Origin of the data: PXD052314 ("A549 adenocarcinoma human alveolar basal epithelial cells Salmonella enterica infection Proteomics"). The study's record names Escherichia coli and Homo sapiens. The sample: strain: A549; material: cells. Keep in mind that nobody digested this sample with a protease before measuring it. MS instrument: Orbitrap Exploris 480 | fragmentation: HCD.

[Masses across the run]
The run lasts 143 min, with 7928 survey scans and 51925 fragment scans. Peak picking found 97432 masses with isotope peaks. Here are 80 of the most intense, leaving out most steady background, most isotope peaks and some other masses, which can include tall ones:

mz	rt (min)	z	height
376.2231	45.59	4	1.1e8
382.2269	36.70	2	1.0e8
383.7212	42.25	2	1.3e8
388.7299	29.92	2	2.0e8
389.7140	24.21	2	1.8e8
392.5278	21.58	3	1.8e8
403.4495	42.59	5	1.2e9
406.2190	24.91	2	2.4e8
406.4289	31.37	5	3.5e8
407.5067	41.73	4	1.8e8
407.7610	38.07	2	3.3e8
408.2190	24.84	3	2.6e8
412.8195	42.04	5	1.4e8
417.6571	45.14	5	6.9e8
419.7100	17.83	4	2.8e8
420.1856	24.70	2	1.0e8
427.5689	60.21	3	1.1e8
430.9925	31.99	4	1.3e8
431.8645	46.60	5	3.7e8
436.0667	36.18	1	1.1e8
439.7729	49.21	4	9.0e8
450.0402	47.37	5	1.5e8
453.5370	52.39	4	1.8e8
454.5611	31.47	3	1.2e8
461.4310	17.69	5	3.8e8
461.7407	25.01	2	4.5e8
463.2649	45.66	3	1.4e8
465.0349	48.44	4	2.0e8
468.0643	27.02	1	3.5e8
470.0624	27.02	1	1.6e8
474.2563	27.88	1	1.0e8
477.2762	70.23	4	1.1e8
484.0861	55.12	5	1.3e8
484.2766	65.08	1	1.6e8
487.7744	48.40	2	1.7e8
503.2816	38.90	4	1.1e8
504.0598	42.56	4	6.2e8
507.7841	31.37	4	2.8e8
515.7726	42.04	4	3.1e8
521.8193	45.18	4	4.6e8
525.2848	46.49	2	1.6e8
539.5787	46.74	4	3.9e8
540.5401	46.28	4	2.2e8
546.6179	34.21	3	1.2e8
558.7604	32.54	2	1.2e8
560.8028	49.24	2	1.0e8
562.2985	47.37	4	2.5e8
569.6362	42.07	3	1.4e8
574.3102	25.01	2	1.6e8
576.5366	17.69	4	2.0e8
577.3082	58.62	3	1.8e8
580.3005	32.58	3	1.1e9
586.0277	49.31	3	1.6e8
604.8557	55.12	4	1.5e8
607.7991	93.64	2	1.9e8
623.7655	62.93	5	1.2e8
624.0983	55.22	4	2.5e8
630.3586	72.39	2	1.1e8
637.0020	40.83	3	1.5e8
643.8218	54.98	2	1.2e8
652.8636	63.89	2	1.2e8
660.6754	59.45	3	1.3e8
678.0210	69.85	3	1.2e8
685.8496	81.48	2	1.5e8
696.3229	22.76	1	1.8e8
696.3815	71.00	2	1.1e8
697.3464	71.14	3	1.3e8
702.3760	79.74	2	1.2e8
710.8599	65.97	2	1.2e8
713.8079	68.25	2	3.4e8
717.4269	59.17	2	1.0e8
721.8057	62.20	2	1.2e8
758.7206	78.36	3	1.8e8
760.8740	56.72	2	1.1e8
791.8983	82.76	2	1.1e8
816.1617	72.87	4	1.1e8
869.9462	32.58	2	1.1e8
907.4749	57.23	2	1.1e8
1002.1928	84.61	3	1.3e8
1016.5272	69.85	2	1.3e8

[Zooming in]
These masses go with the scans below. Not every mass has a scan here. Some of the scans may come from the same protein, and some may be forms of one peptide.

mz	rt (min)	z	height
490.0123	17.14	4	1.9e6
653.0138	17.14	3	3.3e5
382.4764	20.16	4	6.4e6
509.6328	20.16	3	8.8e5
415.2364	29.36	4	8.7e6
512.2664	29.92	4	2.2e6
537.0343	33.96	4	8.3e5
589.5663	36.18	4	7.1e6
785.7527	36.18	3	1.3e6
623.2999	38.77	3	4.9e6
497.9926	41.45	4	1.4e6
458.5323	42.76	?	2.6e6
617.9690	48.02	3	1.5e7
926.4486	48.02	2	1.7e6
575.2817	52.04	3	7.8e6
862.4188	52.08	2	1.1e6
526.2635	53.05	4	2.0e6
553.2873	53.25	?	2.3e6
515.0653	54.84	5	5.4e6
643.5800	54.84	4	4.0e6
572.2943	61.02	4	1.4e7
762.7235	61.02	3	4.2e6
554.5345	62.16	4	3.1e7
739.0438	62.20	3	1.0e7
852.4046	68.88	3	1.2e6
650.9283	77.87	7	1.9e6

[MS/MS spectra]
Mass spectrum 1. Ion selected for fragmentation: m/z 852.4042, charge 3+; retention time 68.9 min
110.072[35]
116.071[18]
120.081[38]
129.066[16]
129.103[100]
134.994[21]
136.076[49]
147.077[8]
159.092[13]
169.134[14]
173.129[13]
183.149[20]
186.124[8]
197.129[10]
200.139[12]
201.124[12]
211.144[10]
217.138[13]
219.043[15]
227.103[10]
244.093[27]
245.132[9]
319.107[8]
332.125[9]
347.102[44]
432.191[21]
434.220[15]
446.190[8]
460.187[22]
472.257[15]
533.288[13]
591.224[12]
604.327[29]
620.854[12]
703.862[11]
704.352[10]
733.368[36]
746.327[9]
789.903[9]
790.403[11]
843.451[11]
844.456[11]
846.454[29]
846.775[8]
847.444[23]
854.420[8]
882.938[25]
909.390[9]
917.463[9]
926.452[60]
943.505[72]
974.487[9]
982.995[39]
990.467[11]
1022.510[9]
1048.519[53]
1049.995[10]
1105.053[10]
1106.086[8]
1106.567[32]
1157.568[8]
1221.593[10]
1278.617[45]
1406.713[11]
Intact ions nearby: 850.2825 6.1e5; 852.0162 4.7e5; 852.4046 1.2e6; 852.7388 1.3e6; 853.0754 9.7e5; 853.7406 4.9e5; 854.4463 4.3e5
Best match: GADCIMLSGETAKGDYPLEAVRMQ
Match probability: 99%
Protein: Pyruvate kinase PKM (PKM, P14618)
Interpreted peaks: {"943.505": "y8", "926.452": "y17++", "1048.519": "y19++", "136.076": "imm(Y)", "1278.617": "y11", "347.102": "b4", "982.995": "y18++", "733.368": "y6", "1106.567": "y9", "846.454": "y7", "604.327": "y5", "244.093": "b3", "882.938": "y16++", "460.187": "b5", "432.191": "a5", "183.149": "int(PL-CO)", "129.066": "b2", "472.257": "y8++", "219.043": "int(DC)", "434.220": "y3", "533.288": "y4", "173.129": "int(LS-CO)", "217.138": "int(IM-CO)", "200.139": "int(AK)", "591.224": "b6", "201.124": "int(LS)", "1406.713": "y12", "790.403": "y14++ isotope", "703.862": "y12++", "1221.593": "y10", "211.144": "int(PL)", "1105.053": "y20++", "789.903": "y14++", "974.487": "y18-NH3++", "245.132": "int(IM)", "147.077": "y1", "319.107": "a4", "854.420": "y15++", "186.124": "int(KG)"}

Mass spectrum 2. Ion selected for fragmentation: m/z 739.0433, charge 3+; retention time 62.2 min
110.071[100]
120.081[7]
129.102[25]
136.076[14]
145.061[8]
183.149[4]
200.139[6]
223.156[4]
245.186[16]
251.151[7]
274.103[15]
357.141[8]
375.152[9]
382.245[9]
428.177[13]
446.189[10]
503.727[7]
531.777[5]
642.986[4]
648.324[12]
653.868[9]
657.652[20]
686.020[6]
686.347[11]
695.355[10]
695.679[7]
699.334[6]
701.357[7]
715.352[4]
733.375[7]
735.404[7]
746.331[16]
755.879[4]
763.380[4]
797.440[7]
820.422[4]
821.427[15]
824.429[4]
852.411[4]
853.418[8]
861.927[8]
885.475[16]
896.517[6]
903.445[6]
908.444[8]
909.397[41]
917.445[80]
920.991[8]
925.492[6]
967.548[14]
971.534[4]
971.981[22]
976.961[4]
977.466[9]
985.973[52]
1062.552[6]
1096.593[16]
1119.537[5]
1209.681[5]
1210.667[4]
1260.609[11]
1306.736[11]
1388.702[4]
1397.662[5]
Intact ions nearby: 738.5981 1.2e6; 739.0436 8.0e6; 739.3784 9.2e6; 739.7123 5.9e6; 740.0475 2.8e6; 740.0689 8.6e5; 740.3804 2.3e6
Best match: SGETAKGDYPLEAVRMQHLI
Match probability: 99%
Protein: Pyruvate kinase PKM (PKM, P14618)
Interpreted peaks: {"110.071": "imm(H)", "917.445": "b17++", "985.973": "b18++", "909.397": "b9", "885.475": "y15++", "245.186": "y2", "1096.593": "y9", "746.331": "b8", "274.103": "b3", "821.427": "y14++", "136.076": "imm(Y)", "967.548": "y8", "428.177": "b5-H2O", "1306.736": "y11", "446.189": "b5", "375.152": "b4", "653.868": "y11++", "382.245": "y3", "977.466": "b18-NH3++", "920.991": "y16++", "853.418": "b16++", "145.061": "b2", "357.141": "b4-H2O", "908.444": "b17-H2O++", "503.727": "b10++", "251.151": "int(HL)", "733.375": "p-NH3+++", "797.440": "y6", "735.404": "y12++", "200.139": "int(AK)", "896.517": "y7", "1209.681": "y10", "1119.537": "b11", "976.961": "b18-H2O++", "223.156": "int(HL-CO)"}

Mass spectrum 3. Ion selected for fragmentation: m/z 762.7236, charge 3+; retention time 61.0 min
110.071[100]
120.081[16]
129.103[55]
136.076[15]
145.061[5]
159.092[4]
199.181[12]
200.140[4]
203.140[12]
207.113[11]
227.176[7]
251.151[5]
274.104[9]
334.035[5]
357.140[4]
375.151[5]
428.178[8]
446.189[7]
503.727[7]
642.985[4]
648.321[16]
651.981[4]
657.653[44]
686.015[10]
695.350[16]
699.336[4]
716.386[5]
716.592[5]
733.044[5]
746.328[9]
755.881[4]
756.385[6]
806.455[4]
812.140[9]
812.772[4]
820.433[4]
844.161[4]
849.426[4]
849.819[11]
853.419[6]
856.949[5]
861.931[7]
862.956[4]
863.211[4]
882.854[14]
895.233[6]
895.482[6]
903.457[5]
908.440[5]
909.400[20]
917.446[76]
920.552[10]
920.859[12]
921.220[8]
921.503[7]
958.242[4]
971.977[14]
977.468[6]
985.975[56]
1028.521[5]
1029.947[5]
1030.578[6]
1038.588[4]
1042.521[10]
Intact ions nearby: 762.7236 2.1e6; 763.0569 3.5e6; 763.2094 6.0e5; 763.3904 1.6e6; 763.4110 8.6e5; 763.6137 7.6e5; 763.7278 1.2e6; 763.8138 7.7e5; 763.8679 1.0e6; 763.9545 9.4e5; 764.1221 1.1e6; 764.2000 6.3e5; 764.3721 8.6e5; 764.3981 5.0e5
Against scan 2, this peptide measures about 71.04 Da heavier. Shared peaks include scan 2's b4, b5, b8, b9, b10++, b16++, b17++ and b18++. Shifted by that mass, divided by the ion's charge: scan 2's y8 to 1038.588 (y9 here), y14++ to 856.949 (y15++ here).
Best match: SGETAKGDYPLEAVRMQHLIA
Match probability: 99%
Protein: Pyruvate kinase PKM (PKM, P14618)
Interpreted peaks: {"110.071": "imm(H)", "917.446": "b17++", "985.975": "b18++", "909.400": "b9", "695.350": "y6-NH3", "136.076": "imm(Y)", "203.140": "y2", "199.181": "int(LI-CO)", "1042.521": "b19++", "746.328": "b8", "274.104": "b3", "428.178": "b5-H2O", "446.189": "b5", "227.176": "int(LI)", "503.727": "b10++", "977.468": "b18-NH3++", "853.419": "b16++", "908.440": "b17-H2O++", "375.151": "b4", "145.061": "b2", "856.949": "y15++", "251.151": "int(HL)", "200.140": "int(AK)", "1038.588": "y9", "357.140": "b4-H2O"}

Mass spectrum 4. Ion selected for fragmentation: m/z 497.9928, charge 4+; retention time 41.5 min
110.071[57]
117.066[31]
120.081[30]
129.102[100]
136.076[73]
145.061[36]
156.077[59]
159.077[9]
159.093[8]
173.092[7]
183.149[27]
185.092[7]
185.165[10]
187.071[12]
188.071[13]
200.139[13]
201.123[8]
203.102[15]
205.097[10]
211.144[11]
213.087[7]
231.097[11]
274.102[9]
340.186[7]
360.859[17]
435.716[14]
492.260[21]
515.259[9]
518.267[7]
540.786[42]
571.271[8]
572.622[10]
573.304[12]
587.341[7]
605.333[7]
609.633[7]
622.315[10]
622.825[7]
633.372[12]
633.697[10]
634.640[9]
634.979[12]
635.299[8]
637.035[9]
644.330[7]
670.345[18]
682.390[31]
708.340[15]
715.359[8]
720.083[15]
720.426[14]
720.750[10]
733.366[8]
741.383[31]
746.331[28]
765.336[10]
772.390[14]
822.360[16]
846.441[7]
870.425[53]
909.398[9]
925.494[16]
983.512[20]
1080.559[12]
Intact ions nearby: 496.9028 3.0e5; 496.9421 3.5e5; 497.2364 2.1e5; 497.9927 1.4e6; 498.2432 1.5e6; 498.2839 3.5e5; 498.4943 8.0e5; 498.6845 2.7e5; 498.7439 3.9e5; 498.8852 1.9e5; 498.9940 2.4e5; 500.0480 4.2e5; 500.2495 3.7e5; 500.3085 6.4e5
Compared with scan 2, this peptide measures about 226.17 Da lighter. The peaks in common include scan 2's b2, b3, b8 and b9. Shifted by that mass: that scan's y3 to 156.077 (y1 here), y6 to 571.271 (y4 here), y7 to 670.345 (y5 here), y8 to 741.383 (y6 here), y9 to 870.425 (y7 here).
Best match: SGETAKGDYPLEAVRMQH
Match probability: 99%
Protein: Pyruvate kinase PKM (PKM, P14618)
Interpreted peaks: {"136.076": "imm(Y)", "156.077": "y1", "110.071": "imm(H)", "870.425": "y7", "540.786": "y9++", "145.061": "b2", "741.383": "y6", "117.066": "a2", "746.331": "b8", "183.149": "int(PL-CO)", "492.260": "y8++", "983.512": "y8", "670.345": "y5", "360.859": "y9+++", "708.340": "y12++", "203.102": "int(ET-CO)", "772.390": "y13++", "435.716": "y7++", "200.139": "int(AK)", "1080.559": "y9", "634.979": "y17+++ isotope", "187.071": "int(GE)", "211.144": "int(PL)", "231.097": "int(ET)", "622.315": "y10++", "572.622": "y15+++", "159.077": "int(GE-CO)", "515.259": "y13+++", "634.640": "y17+++", "274.102": "b3", "909.398": "b9", "571.271": "y4", "213.087": "int(ET-H2O)", "173.092": "int(TA)", "340.186": "int(PLE)"}

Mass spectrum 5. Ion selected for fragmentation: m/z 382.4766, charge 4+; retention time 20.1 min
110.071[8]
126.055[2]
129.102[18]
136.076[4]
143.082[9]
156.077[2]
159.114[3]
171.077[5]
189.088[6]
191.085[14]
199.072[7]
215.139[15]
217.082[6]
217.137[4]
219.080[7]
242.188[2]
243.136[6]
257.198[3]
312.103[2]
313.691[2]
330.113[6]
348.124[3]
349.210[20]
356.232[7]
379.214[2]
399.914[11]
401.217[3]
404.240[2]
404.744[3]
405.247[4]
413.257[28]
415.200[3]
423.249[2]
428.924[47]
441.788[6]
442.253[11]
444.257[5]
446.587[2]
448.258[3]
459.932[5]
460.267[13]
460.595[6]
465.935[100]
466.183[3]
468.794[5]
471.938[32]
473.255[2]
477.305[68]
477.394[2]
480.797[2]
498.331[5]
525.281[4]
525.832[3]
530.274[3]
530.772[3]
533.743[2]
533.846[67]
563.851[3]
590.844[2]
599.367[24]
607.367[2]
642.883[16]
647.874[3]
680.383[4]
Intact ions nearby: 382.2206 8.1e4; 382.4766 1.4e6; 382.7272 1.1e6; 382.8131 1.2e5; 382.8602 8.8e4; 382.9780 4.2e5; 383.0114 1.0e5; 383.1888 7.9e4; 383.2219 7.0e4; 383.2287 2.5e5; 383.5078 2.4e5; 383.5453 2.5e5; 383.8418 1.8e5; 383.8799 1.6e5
Best match: LESMIKKPRPTRA
Match probability: 99%
Protein: Pyruvate kinase PKM (PKM, P14618)
Interpreted peaks: {"477.305": "y8++", "533.846": "y9++", "428.924": "y11+++", "471.938": "y12+++", "413.257": "y7++", "599.367": "y10++", "349.210": "y6++", "642.883": "y11++", "215.139": "a2", "191.085": "int(SM-CO)", "399.914": "y10+++", "356.232": "y9+++", "219.080": "int(SM)", "199.072": "int(ES-H2O)", "189.088": "int(ES-CO)", "243.136": "b2", "217.082": "int(ES)", "330.113": "int(ESM-H2O)", "468.794": "y8-NH3++", "444.257": "y4", "680.383": "y6-NH3", "348.124": "int(ESM)", "404.744": "y7-NH3++", "257.198": "int(KK)", "242.188": "int(IK)", "590.844": "b10++"}

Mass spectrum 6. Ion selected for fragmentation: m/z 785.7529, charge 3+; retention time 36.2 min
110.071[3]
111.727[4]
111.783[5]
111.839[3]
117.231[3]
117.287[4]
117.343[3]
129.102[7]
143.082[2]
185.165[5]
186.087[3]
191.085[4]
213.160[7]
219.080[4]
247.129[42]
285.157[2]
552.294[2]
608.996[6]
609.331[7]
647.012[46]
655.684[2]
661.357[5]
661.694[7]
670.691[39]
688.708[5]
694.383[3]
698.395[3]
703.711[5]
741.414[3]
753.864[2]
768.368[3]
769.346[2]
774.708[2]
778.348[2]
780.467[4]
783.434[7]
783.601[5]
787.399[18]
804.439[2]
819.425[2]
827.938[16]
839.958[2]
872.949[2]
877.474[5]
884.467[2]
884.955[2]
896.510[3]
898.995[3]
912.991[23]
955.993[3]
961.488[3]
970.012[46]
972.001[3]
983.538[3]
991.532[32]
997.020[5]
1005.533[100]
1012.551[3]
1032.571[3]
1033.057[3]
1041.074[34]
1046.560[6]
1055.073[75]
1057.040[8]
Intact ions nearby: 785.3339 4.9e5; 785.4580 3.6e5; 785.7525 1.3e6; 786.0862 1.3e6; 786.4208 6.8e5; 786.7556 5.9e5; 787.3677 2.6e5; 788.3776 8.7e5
Best match: SMIKKPRPTRAEGSDVANAVLD
Match probability: 90%
Protein: Pyruvate kinase PKM (PKM, P14618)
Interpreted peaks: {"1005.533": "b19++", "1055.073": "b20++", "970.012": "b18++", "247.129": "y2", "912.991": "b17++", "827.938": "b15++", "213.160": "int(VL)", "1046.560": "b20-NH3++", "997.020": "b19-NH3++", "877.474": "b16++", "185.165": "int(VL-CO)", "219.080": "b2", "191.085": "a2", "698.395": "b12++", "186.087": "int(AN)", "1012.551": "y19++", "285.157": "int(VAN)", "819.425": "b15-NH3++"}

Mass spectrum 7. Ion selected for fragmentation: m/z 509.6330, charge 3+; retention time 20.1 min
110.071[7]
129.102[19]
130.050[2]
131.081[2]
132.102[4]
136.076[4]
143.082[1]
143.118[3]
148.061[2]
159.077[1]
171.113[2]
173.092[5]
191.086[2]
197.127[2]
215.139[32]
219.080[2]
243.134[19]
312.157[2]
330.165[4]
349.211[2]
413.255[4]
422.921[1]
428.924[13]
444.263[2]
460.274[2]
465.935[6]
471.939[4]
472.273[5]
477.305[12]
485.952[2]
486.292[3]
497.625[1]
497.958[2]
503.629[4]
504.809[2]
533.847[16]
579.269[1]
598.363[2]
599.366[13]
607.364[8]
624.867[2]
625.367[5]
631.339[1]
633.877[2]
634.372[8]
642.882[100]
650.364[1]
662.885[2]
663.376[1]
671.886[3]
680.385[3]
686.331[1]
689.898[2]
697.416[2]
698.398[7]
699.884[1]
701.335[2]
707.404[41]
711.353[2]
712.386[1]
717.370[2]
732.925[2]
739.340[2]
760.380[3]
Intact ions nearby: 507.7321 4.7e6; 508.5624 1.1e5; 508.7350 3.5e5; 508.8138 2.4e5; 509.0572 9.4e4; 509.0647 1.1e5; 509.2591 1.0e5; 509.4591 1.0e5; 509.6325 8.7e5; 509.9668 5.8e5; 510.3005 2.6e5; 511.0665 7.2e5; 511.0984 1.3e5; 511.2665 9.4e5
The same neutral mass as scan 5, in a different charge state and at about the same time. The peaks in common include scan 5's y6++, y7++, y8++, y9++, y10++, y11++, y11+++ and y12+++.
Best match: LESMIKKPRPTRA
Match probability: 99%
Protein: Pyruvate kinase PKM (PKM, P14618)
Interpreted peaks: {"642.882": "y11++", "707.404": "y12++", "215.139": "a2", "243.134": "b2", "533.847": "y9++", "428.924": "y11+++", "599.366": "y10++", "477.305": "y8++", "634.372": "y11-NH3++", "698.398": "y12-H2O++", "472.273": "y12+++ isotope", "330.165": "b3", "413.255": "y7++", "503.629": "p-H2O+++", "471.939": "y12+++", "680.385": "y6-NH3", "349.211": "y6++", "312.157": "b3-H2O", "633.877": "y11-H2O++", "191.086": "int(SM-CO)", "219.080": "int(SM)", "697.416": "y6"}

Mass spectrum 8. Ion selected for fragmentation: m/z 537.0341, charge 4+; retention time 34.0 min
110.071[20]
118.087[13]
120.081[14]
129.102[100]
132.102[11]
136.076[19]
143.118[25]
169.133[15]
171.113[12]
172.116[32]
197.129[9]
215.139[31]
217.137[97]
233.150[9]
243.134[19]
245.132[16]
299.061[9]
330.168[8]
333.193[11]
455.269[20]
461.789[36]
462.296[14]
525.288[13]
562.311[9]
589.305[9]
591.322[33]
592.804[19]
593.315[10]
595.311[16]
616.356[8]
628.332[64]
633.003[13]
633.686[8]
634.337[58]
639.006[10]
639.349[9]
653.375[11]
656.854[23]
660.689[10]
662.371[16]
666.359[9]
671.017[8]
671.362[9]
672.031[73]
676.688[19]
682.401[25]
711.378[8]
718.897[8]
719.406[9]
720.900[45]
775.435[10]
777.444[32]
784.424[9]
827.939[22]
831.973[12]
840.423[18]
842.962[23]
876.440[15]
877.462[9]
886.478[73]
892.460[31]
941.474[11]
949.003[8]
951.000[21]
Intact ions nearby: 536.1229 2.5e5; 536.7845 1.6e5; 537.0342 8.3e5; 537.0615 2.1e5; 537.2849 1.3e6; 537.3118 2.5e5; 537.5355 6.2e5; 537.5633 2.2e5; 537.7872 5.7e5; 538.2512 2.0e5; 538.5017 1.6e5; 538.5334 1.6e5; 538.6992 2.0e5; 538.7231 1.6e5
Best match: MLESMIKKPRPTRAEGSDV
Match probability: 99%
Protein: Pyruvate kinase PKM (PKM, P14618)
Interpreted peaks: {"217.137": "a2", "672.031": "y18+++", "886.478": "y16++", "634.337": "y17+++", "720.900": "y13++", "591.322": "y16+++", "777.444": "y14++", "215.139": "int(LE-CO)", "656.854": "y12++", "842.962": "y15++", "951.000": "y17++", "592.804": "y11++", "676.688": "b18+++", "243.134": "int(LE)", "245.132": "b2", "118.087": "y1", "562.311": "y15+++", "330.168": "int(LES)"}

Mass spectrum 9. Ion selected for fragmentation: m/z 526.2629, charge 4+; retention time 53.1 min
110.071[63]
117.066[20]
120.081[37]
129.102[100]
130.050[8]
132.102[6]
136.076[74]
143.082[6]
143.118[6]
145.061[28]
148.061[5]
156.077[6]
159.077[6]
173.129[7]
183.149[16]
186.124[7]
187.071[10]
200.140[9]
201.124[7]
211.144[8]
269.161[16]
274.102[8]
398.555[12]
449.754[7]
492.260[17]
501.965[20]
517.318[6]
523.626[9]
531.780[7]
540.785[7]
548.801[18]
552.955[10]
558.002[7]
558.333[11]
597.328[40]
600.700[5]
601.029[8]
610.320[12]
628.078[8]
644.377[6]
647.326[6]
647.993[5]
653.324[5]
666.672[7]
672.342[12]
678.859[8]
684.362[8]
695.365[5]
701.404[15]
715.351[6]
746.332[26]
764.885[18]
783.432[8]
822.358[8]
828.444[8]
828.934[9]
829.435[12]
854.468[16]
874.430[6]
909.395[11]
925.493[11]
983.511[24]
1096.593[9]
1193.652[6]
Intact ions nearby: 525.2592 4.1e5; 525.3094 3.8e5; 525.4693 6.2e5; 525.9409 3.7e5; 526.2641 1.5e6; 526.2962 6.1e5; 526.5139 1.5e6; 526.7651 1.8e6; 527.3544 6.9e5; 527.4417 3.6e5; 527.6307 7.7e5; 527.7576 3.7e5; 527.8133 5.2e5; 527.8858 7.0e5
Relative to scan 4, the neutral mass is about 113.08 Da heavier. Shared peaks include that scan's b2, b3, b8 and b9. Shifted by that mass: scan 4's y1 to 269.161 (y2 here), y4 to 684.362 (y5 here), y5 to 783.432 (y6 here), y6 to 854.468 (y7 here), y7 to 983.511 (y8 here).
Best match: SGETAKGDYPLEAVRMQHL
Match probability: 99%
Protein: Pyruvate kinase PKM (PKM, P14618)
Interpreted peaks: {"136.076": "imm(Y)", "110.071": "imm(H)", "597.328": "y10++", "145.061": "b2", "746.332": "b8", "983.511": "y8", "117.066": "a2", "764.885": "y13++", "548.801": "y9++", "492.260": "y8++", "854.468": "y7", "269.161": "y2", "183.149": "int(PL-CO)", "398.555": "y10+++", "829.435": "y14++ isotope", "610.320": "y16+++", "672.342": "y18+++", "909.395": "b9", "187.071": "int(GE)", "552.955": "y14+++", "1096.593": "y9", "200.140": "int(AK)", "828.934": "y14++", "678.859": "y11++", "783.432": "y6", "211.144": "int(PL)", "684.362": "y5", "274.102": "b3", "186.124": "int(KG)", "132.102": "y1", "1193.652": "y10", "159.077": "int(GE-CO)"}

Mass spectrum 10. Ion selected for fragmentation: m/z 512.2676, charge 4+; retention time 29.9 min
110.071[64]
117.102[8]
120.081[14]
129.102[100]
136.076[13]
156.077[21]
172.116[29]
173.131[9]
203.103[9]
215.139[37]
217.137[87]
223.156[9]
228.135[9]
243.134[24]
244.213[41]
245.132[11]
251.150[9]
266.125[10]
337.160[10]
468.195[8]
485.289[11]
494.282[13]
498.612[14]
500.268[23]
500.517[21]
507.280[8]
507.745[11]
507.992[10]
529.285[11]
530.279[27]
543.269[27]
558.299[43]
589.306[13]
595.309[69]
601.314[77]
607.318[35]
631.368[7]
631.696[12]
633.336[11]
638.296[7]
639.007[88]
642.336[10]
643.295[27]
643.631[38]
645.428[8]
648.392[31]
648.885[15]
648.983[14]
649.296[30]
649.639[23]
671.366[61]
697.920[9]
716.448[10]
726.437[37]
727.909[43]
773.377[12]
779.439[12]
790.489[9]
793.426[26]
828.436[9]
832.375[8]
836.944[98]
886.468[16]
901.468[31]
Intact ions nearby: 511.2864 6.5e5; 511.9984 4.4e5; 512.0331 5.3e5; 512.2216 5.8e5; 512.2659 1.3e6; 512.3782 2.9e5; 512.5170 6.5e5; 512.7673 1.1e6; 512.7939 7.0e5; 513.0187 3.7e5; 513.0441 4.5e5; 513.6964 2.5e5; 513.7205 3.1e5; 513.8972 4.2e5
Compared with scan 8, the neutral mass is about 99.07 Da lighter. Shared peaks include that scan's b2. Moved by the same mass, divided by the ion's charge: scan 8's y11++ to 543.269 (y10++ here), y12++ to 607.318 (y11++ here), y13++ to 671.366 (y12++ here), y14++ to 727.909 (y13++ here), y15++ to 793.426 (y14++ here).
Best match: MLESMIKKPRPTRAEGSD
Match probability: 99%
Protein: Pyruvate kinase PKM (PKM, P14618)
Interpreted peaks: {"836.944": "y15++", "639.007": "y17+++", "217.137": "a2", "601.314": "y16+++", "671.366": "y12++", "727.909": "y13++", "558.299": "y15+++", "215.139": "int(LE-CO)", "607.318": "y11++", "901.468": "y16++", "543.269": "y10++", "793.426": "y14++", "243.134": "int(LE)", "245.132": "b2", "529.285": "y14+++", "828.436": "y15-NH3++", "832.375": "y8"}

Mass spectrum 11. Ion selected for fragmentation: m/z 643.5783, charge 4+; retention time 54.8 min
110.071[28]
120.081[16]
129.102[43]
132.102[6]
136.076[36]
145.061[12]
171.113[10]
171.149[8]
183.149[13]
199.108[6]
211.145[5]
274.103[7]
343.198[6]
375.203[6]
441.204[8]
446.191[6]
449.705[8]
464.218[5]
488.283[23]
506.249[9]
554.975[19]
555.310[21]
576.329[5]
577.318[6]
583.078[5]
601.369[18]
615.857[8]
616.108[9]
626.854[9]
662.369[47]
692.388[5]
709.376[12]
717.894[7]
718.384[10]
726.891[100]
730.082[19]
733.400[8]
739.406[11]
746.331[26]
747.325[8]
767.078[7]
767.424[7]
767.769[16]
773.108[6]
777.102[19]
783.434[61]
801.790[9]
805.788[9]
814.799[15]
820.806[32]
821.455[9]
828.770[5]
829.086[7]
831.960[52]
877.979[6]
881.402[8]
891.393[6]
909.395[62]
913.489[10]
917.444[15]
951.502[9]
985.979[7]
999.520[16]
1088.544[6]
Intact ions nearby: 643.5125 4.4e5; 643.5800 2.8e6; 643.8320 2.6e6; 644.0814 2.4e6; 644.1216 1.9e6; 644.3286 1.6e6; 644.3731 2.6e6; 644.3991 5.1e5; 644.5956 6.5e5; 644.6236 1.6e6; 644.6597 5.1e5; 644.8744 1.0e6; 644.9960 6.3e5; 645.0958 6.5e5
Relative to scan 3, the neutral mass is about 285.14 Da heavier. Recurring here: scan 3's b2, b3, b5, b8, b9, b17++ and b18++. Shifted by that mass, divided by the ion's charge: scan 3's y2 to 488.283 (y4 here), y15++ to 999.520 (y17++ here).
Best match: SGETAKGDYPLEAVRMQHLIARE
Match probability: 99%
Protein: Pyruvate kinase PKM (PKM, P14618)
Interpreted peaks: {"726.891": "y12++", "909.395": "b9", "783.434": "y13++", "831.960": "y14++", "662.369": "y11++", "136.076": "imm(Y)", "110.071": "imm(H)", "746.331": "b8", "488.283": "y4", "555.310": "y14+++ isotope", "554.975": "y14+++", "601.369": "y5", "999.520": "y17++", "917.444": "b17++", "183.149": "int(PL-CO)", "709.376": "y18+++", "145.061": "b2", "718.384": "y12-NH3++", "171.113": "int(AV)", "913.489": "y15++", "626.854": "y10++", "881.402": "a9", "985.979": "b18++", "717.894": "y12-H2O++", "274.103": "b3", "375.203": "y3", "446.191": "b5", "891.393": "b9-H2O", "577.318": "y9++", "828.770": "y22+++", "464.218": "int(KGDY)", "211.145": "int(PL)"}

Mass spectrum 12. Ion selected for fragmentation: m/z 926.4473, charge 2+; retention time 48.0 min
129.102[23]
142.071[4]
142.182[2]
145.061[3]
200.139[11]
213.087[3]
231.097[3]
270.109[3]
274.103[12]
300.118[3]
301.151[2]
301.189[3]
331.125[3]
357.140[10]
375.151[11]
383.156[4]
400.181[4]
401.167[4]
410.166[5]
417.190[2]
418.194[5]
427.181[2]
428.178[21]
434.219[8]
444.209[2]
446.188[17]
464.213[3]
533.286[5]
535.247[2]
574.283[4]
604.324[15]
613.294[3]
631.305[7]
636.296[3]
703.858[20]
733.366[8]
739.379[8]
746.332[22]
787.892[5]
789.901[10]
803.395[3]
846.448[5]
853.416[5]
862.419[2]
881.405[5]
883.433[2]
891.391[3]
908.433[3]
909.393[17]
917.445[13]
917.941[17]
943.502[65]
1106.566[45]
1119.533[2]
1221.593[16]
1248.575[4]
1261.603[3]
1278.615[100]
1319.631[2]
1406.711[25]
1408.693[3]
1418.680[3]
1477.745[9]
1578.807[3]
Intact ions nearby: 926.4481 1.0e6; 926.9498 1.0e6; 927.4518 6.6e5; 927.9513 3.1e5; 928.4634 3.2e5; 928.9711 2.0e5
Against scan 4, the neutral mass is about 137.06 Da lighter. The peaks in common include that scan's b2, b3, b8 and b9. Shifted by that mass: scan 4's y4 to 434.219 (y3 here), y5 to 533.286 (y4 here), y6 to 604.324 (y5 here), y7 to 733.366 (y6 here), y8 to 846.448 (y7 here).
Best match: SGETAKGDYPLEAVRMQ
Match probability: 99%
Protein: Pyruvate kinase PKM (PKM, P14618)
Interpreted peaks: {"1278.615": "y11", "943.502": "y8", "1106.566": "y9", "1406.711": "y12", "746.332": "b8", "428.178": "b5-H2O", "703.858": "y12++", "446.188": "b5", "909.393": "b9", "917.941": "p-NH3++", "1221.593": "y10", "604.324": "y5", "917.445": "p-H2O++", "274.103": "b3", "200.139": "int(AK)", "375.151": "b4", "789.901": "y14++", "357.140": "b4-H2O", "1477.745": "y13", "434.219": "y3", "739.379": "y13++", "733.366": "y6", "631.305": "b7", "787.892": "b15++", "853.416": "b16++", "418.194": "a5", "533.286": "y4", "881.405": "a9", "846.448": "y7", "574.283": "b6", "1248.575": "b12", "145.061": "b2", "464.213": "int(KGDY)", "891.391": "b9-H2O", "613.294": "b7-H2O", "1418.680": "b14", "301.189": "int(TAK)", "231.097": "int(ET)", "213.087": "int(ET-H2O)", "1578.807": "y14", "1119.533": "b11", "417.190": "y3-NH3", "301.151": "int(KGD)"}

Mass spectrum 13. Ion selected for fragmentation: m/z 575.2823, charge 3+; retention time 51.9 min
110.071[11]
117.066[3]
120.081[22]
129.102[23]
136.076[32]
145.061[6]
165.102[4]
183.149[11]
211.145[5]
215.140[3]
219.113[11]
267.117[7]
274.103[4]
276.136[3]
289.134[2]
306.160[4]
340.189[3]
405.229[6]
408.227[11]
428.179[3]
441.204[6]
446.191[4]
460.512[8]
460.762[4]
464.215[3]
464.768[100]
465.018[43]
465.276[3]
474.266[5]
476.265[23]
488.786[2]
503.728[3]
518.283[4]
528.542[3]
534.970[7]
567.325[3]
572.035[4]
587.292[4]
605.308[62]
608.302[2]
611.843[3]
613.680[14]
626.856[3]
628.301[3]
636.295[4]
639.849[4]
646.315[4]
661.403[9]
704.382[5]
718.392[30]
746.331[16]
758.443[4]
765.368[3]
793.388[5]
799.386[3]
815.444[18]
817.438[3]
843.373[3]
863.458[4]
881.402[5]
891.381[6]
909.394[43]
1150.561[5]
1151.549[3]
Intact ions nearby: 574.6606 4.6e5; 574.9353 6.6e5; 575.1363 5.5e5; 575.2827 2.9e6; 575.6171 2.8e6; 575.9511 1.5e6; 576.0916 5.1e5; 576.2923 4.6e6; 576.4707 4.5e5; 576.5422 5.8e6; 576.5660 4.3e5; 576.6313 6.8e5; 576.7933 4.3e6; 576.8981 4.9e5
Compared with scan 12, the neutral mass is about 128.05 Da lighter. The peaks in common include that scan's b2, b3, b5, b8 and b9. Shifted by that mass: scan 12's y3 to 306.160 (y2 here), y4 to 405.229 (y3 here), y5 to 476.265 (y4 here), y6 to 605.308 (y5 here), y7 to 718.392 (y6 here).
Best match: SGETAKGDYPLEAVRM
Match probability: 99%
Protein: Pyruvate kinase PKM (PKM, P14618)
Interpreted peaks: {"605.308": "y5", "909.394": "b9", "136.076": "imm(Y)", "718.392": "y6", "476.265": "y4", "815.444": "y7", "746.331": "b8", "183.149": "int(PL-CO)", "408.227": "y7++", "145.061": "b2", "405.229": "y3", "891.381": "b9-H2O", "881.402": "a9", "211.145": "int(PL)", "1150.561": "y10", "587.292": "y5-H2O", "446.191": "b5", "274.103": "b3", "306.160": "y2", "464.215": "int(KGDY)", "503.728": "b10++", "117.066": "a2", "340.189": "int(PLE)", "428.179": "b5-H2O", "289.134": "y2-NH3"}

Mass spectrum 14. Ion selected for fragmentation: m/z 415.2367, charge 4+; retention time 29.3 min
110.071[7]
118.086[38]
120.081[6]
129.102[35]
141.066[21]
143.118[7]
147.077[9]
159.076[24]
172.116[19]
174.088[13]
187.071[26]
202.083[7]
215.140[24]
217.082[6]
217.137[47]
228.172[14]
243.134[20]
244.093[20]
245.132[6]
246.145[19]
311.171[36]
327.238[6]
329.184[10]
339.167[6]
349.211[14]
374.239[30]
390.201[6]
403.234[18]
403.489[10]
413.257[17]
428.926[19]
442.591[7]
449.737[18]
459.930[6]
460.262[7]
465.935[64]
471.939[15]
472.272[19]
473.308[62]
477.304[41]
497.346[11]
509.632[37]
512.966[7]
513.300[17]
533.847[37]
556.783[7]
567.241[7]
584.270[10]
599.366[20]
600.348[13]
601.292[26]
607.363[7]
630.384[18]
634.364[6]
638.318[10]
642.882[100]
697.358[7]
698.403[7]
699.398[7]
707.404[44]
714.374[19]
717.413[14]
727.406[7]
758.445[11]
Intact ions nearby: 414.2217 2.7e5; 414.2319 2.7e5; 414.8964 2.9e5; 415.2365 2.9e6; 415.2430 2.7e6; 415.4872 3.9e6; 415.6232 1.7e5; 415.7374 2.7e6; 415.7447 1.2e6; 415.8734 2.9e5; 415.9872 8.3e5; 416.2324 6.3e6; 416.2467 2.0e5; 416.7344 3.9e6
Relative to scan 5, the neutral mass is about 131.04 Da heavier. The peaks in common include that scan's y6++, y7++, y8++, y9++, y10++, y11++, y11+++ and y12+++.
Best match: MLESMIKKPRPTRA
Match probability: 99%
Protein: Pyruvate kinase PKM (PKM, P14618)
Interpreted peaks: {"642.882": "y11++", "217.137": "a2", "707.404": "y12++", "477.304": "y8++", "509.632": "y13+++", "533.847": "y9++", "599.366": "y10++", "472.272": "y12+++ isotope", "428.926": "y11+++", "413.257": "y7++", "471.939": "y12+++", "349.211": "y6++", "698.403": "y12-H2O++", "460.262": "int(SMIK)", "634.364": "y11-NH3++", "245.132": "b2"}
Probably mixed in: ADGLVKVQ (2+, m/z 415.24): y1 147.077, b2 187.071, b3 244.093, y2 246.145, y3 374.239, y4 473.308, y7 758.445

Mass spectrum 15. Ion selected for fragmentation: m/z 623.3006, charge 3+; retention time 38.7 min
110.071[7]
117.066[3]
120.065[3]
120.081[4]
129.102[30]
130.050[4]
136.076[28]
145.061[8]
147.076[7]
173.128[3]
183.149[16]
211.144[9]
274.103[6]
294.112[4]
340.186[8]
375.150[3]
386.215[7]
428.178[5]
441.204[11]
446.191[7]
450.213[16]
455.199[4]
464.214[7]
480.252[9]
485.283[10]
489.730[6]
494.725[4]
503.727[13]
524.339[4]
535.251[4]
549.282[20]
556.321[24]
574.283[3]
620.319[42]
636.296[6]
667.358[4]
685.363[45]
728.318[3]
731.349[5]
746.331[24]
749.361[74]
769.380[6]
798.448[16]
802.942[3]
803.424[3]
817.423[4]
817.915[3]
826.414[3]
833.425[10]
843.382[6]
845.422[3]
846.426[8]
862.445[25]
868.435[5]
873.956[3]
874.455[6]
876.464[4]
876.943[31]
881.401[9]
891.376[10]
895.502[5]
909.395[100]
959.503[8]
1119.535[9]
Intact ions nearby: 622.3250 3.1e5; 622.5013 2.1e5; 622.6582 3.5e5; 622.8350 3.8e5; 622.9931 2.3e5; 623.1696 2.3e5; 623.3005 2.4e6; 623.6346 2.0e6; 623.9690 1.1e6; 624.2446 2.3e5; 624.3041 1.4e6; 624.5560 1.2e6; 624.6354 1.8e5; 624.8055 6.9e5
Against scan 12, the neutral mass is about 16.00 Da heavier. Shared peaks include scan 12's b2, b3, b4, b5, b6, b8, b9 and b11. Moved by the same mass: scan 12's y3 to 450.213, y4 to 549.282, y5 to 620.319, y6 to 749.361, y7 to 862.445.
Best match: SGETAKGDYPLEAVRM[Oxidation]Q
Match probability: 99%
Protein: Pyruvate kinase PKM (PKM, P14618)
Interpreted peaks: {"909.395": "b9", "749.361": "y6", "685.363": "y6-CH4SO", "620.319": "y5", "136.076": "imm(Y)", "862.445": "y7", "556.321": "y5-CH4SO", "746.331": "b8", "549.282": "y4", "798.448": "y7-CH4SO", "183.149": "int(PL-CO)", "450.213": "y3", "503.727": "b10++", "891.376": "b9-H2O", "485.283": "y4-CH4SO", "480.252": "y8++", "1119.535": "b11", "881.401": "a9", "211.144": "int(PL)", "145.061": "b2", "340.186": "int(PLE)", "959.503": "y8", "464.214": "int(KGDY)", "147.076": "y1", "446.191": "b5", "386.215": "y3-CH4SO", "274.103": "b3", "731.349": "y6-H2O", "428.178": "b5-H2O", "895.502": "y8-CH4SO", "294.112": "y2", "130.050": "y1-NH3", "494.725": "b10-H2O++", "455.199": "b9++", "845.422": "y7-NH3", "375.150": "b4", "117.066": "a2", "728.318": "b8-H2O", "574.283": "b6"}

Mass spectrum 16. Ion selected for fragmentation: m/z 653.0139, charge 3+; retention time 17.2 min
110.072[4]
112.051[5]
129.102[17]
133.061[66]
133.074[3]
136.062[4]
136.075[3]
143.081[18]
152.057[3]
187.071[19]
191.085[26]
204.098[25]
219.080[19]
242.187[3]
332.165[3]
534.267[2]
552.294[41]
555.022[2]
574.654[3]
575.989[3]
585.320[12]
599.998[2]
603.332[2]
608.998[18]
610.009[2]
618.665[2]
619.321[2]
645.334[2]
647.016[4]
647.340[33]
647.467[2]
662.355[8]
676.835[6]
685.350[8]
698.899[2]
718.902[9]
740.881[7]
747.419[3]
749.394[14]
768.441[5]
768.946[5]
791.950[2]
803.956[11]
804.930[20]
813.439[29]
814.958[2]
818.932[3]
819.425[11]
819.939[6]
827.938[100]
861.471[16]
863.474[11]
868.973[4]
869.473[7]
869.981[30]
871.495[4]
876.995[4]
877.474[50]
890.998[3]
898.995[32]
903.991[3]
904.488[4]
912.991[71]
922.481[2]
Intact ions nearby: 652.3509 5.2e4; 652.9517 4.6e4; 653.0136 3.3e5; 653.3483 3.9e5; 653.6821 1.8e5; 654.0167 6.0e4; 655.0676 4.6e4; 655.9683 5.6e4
Relative to scan 6, the neutral mass is about 398.22 Da lighter. Shared peaks include scan 6's b2, b15++, b16++ and b17++. Moved by the same mass, divided by the ion's charge: scan 6's y19++ to 813.439 (y15++ here).
Best match: SMIKKPRPTRAEGSDVAN
Match probability: 90%
Protein: Pyruvate kinase PKM (PKM, P14618)
Interpreted peaks: {"827.938": "b15++", "912.991": "b17++", "133.061": "y1", "877.474": "b16++", "647.340": "p-NH3+++", "869.981": "y16++", "813.439": "y15++", "191.085": "a2", "204.098": "y2", "804.930": "y15-NH3++", "187.071": "y2-NH3", "219.080": "b2", "861.471": "y16-NH3++", "749.394": "y14++", "819.425": "b15-NH3++", "685.350": "y13++", "740.881": "y14-NH3++", "676.835": "y13-NH3++", "904.488": "b17-H2O++ isotope", "647.016": "p-H2O+++", "332.165": "b3", "242.187": "int(IK)", "818.932": "b15-H2O++", "903.991": "b17-H2O++"}

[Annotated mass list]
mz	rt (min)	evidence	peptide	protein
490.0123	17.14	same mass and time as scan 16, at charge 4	SMIKKPRPTRAEGSDVAN	PKM
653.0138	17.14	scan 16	SMIKKPRPTRAEGSDVAN	PKM
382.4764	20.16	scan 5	LESMIKKPRPTRA	PKM
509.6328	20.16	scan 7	LESMIKKPRPTRA	PKM
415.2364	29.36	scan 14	MLESMIKKPRPTRA	PKM
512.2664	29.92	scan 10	MLESMIKKPRPTRAEGSD	PKM
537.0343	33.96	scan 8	MLESMIKKPRPTRAEGSDV	PKM
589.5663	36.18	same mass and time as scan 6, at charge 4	SMIKKPRPTRAEGSDVANAVLD	PKM
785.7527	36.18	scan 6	SMIKKPRPTRAEGSDVANAVLD	PKM
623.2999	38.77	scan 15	SGETAKGDYPLEAVRM[Oxidation]Q	PKM
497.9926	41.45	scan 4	SGETAKGDYPLEAVRMQH	PKM
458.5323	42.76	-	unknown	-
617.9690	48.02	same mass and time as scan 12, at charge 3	SGETAKGDYPLEAVRMQ	PKM
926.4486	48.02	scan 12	SGETAKGDYPLEAVRMQ	PKM
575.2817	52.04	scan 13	SGETAKGDYPLEAVRM	PKM
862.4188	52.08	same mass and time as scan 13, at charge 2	SGETAKGDYPLEAVRM	PKM
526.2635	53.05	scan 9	SGETAKGDYPLEAVRMQHL	PKM
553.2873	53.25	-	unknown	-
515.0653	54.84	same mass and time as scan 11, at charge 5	SGETAKGDYPLEAVRMQHLIARE	PKM
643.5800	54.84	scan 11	SGETAKGDYPLEAVRMQHLIARE	PKM
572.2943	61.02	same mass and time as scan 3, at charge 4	SGETAKGDYPLEAVRMQHLIA	PKM
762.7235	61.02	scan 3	SGETAKGDYPLEAVRMQHLIA	PKM
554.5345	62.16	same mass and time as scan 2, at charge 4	SGETAKGDYPLEAVRMQHLI	PKM
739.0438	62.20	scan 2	SGETAKGDYPLEAVRMQHLI	PKM
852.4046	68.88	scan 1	GADCIMLSGETAKGDYPLEAVRMQ	PKM
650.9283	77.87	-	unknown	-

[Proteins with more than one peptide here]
- Scans 1, 2, 3, 4, 5, 6, 7, 8, 9, 10, 11, 12, 13, 14, 15 and 16: 14 peptides of Pyruvate kinase PKM (PKM, P14618). These scans cover residues 330-384 of its 531 residues.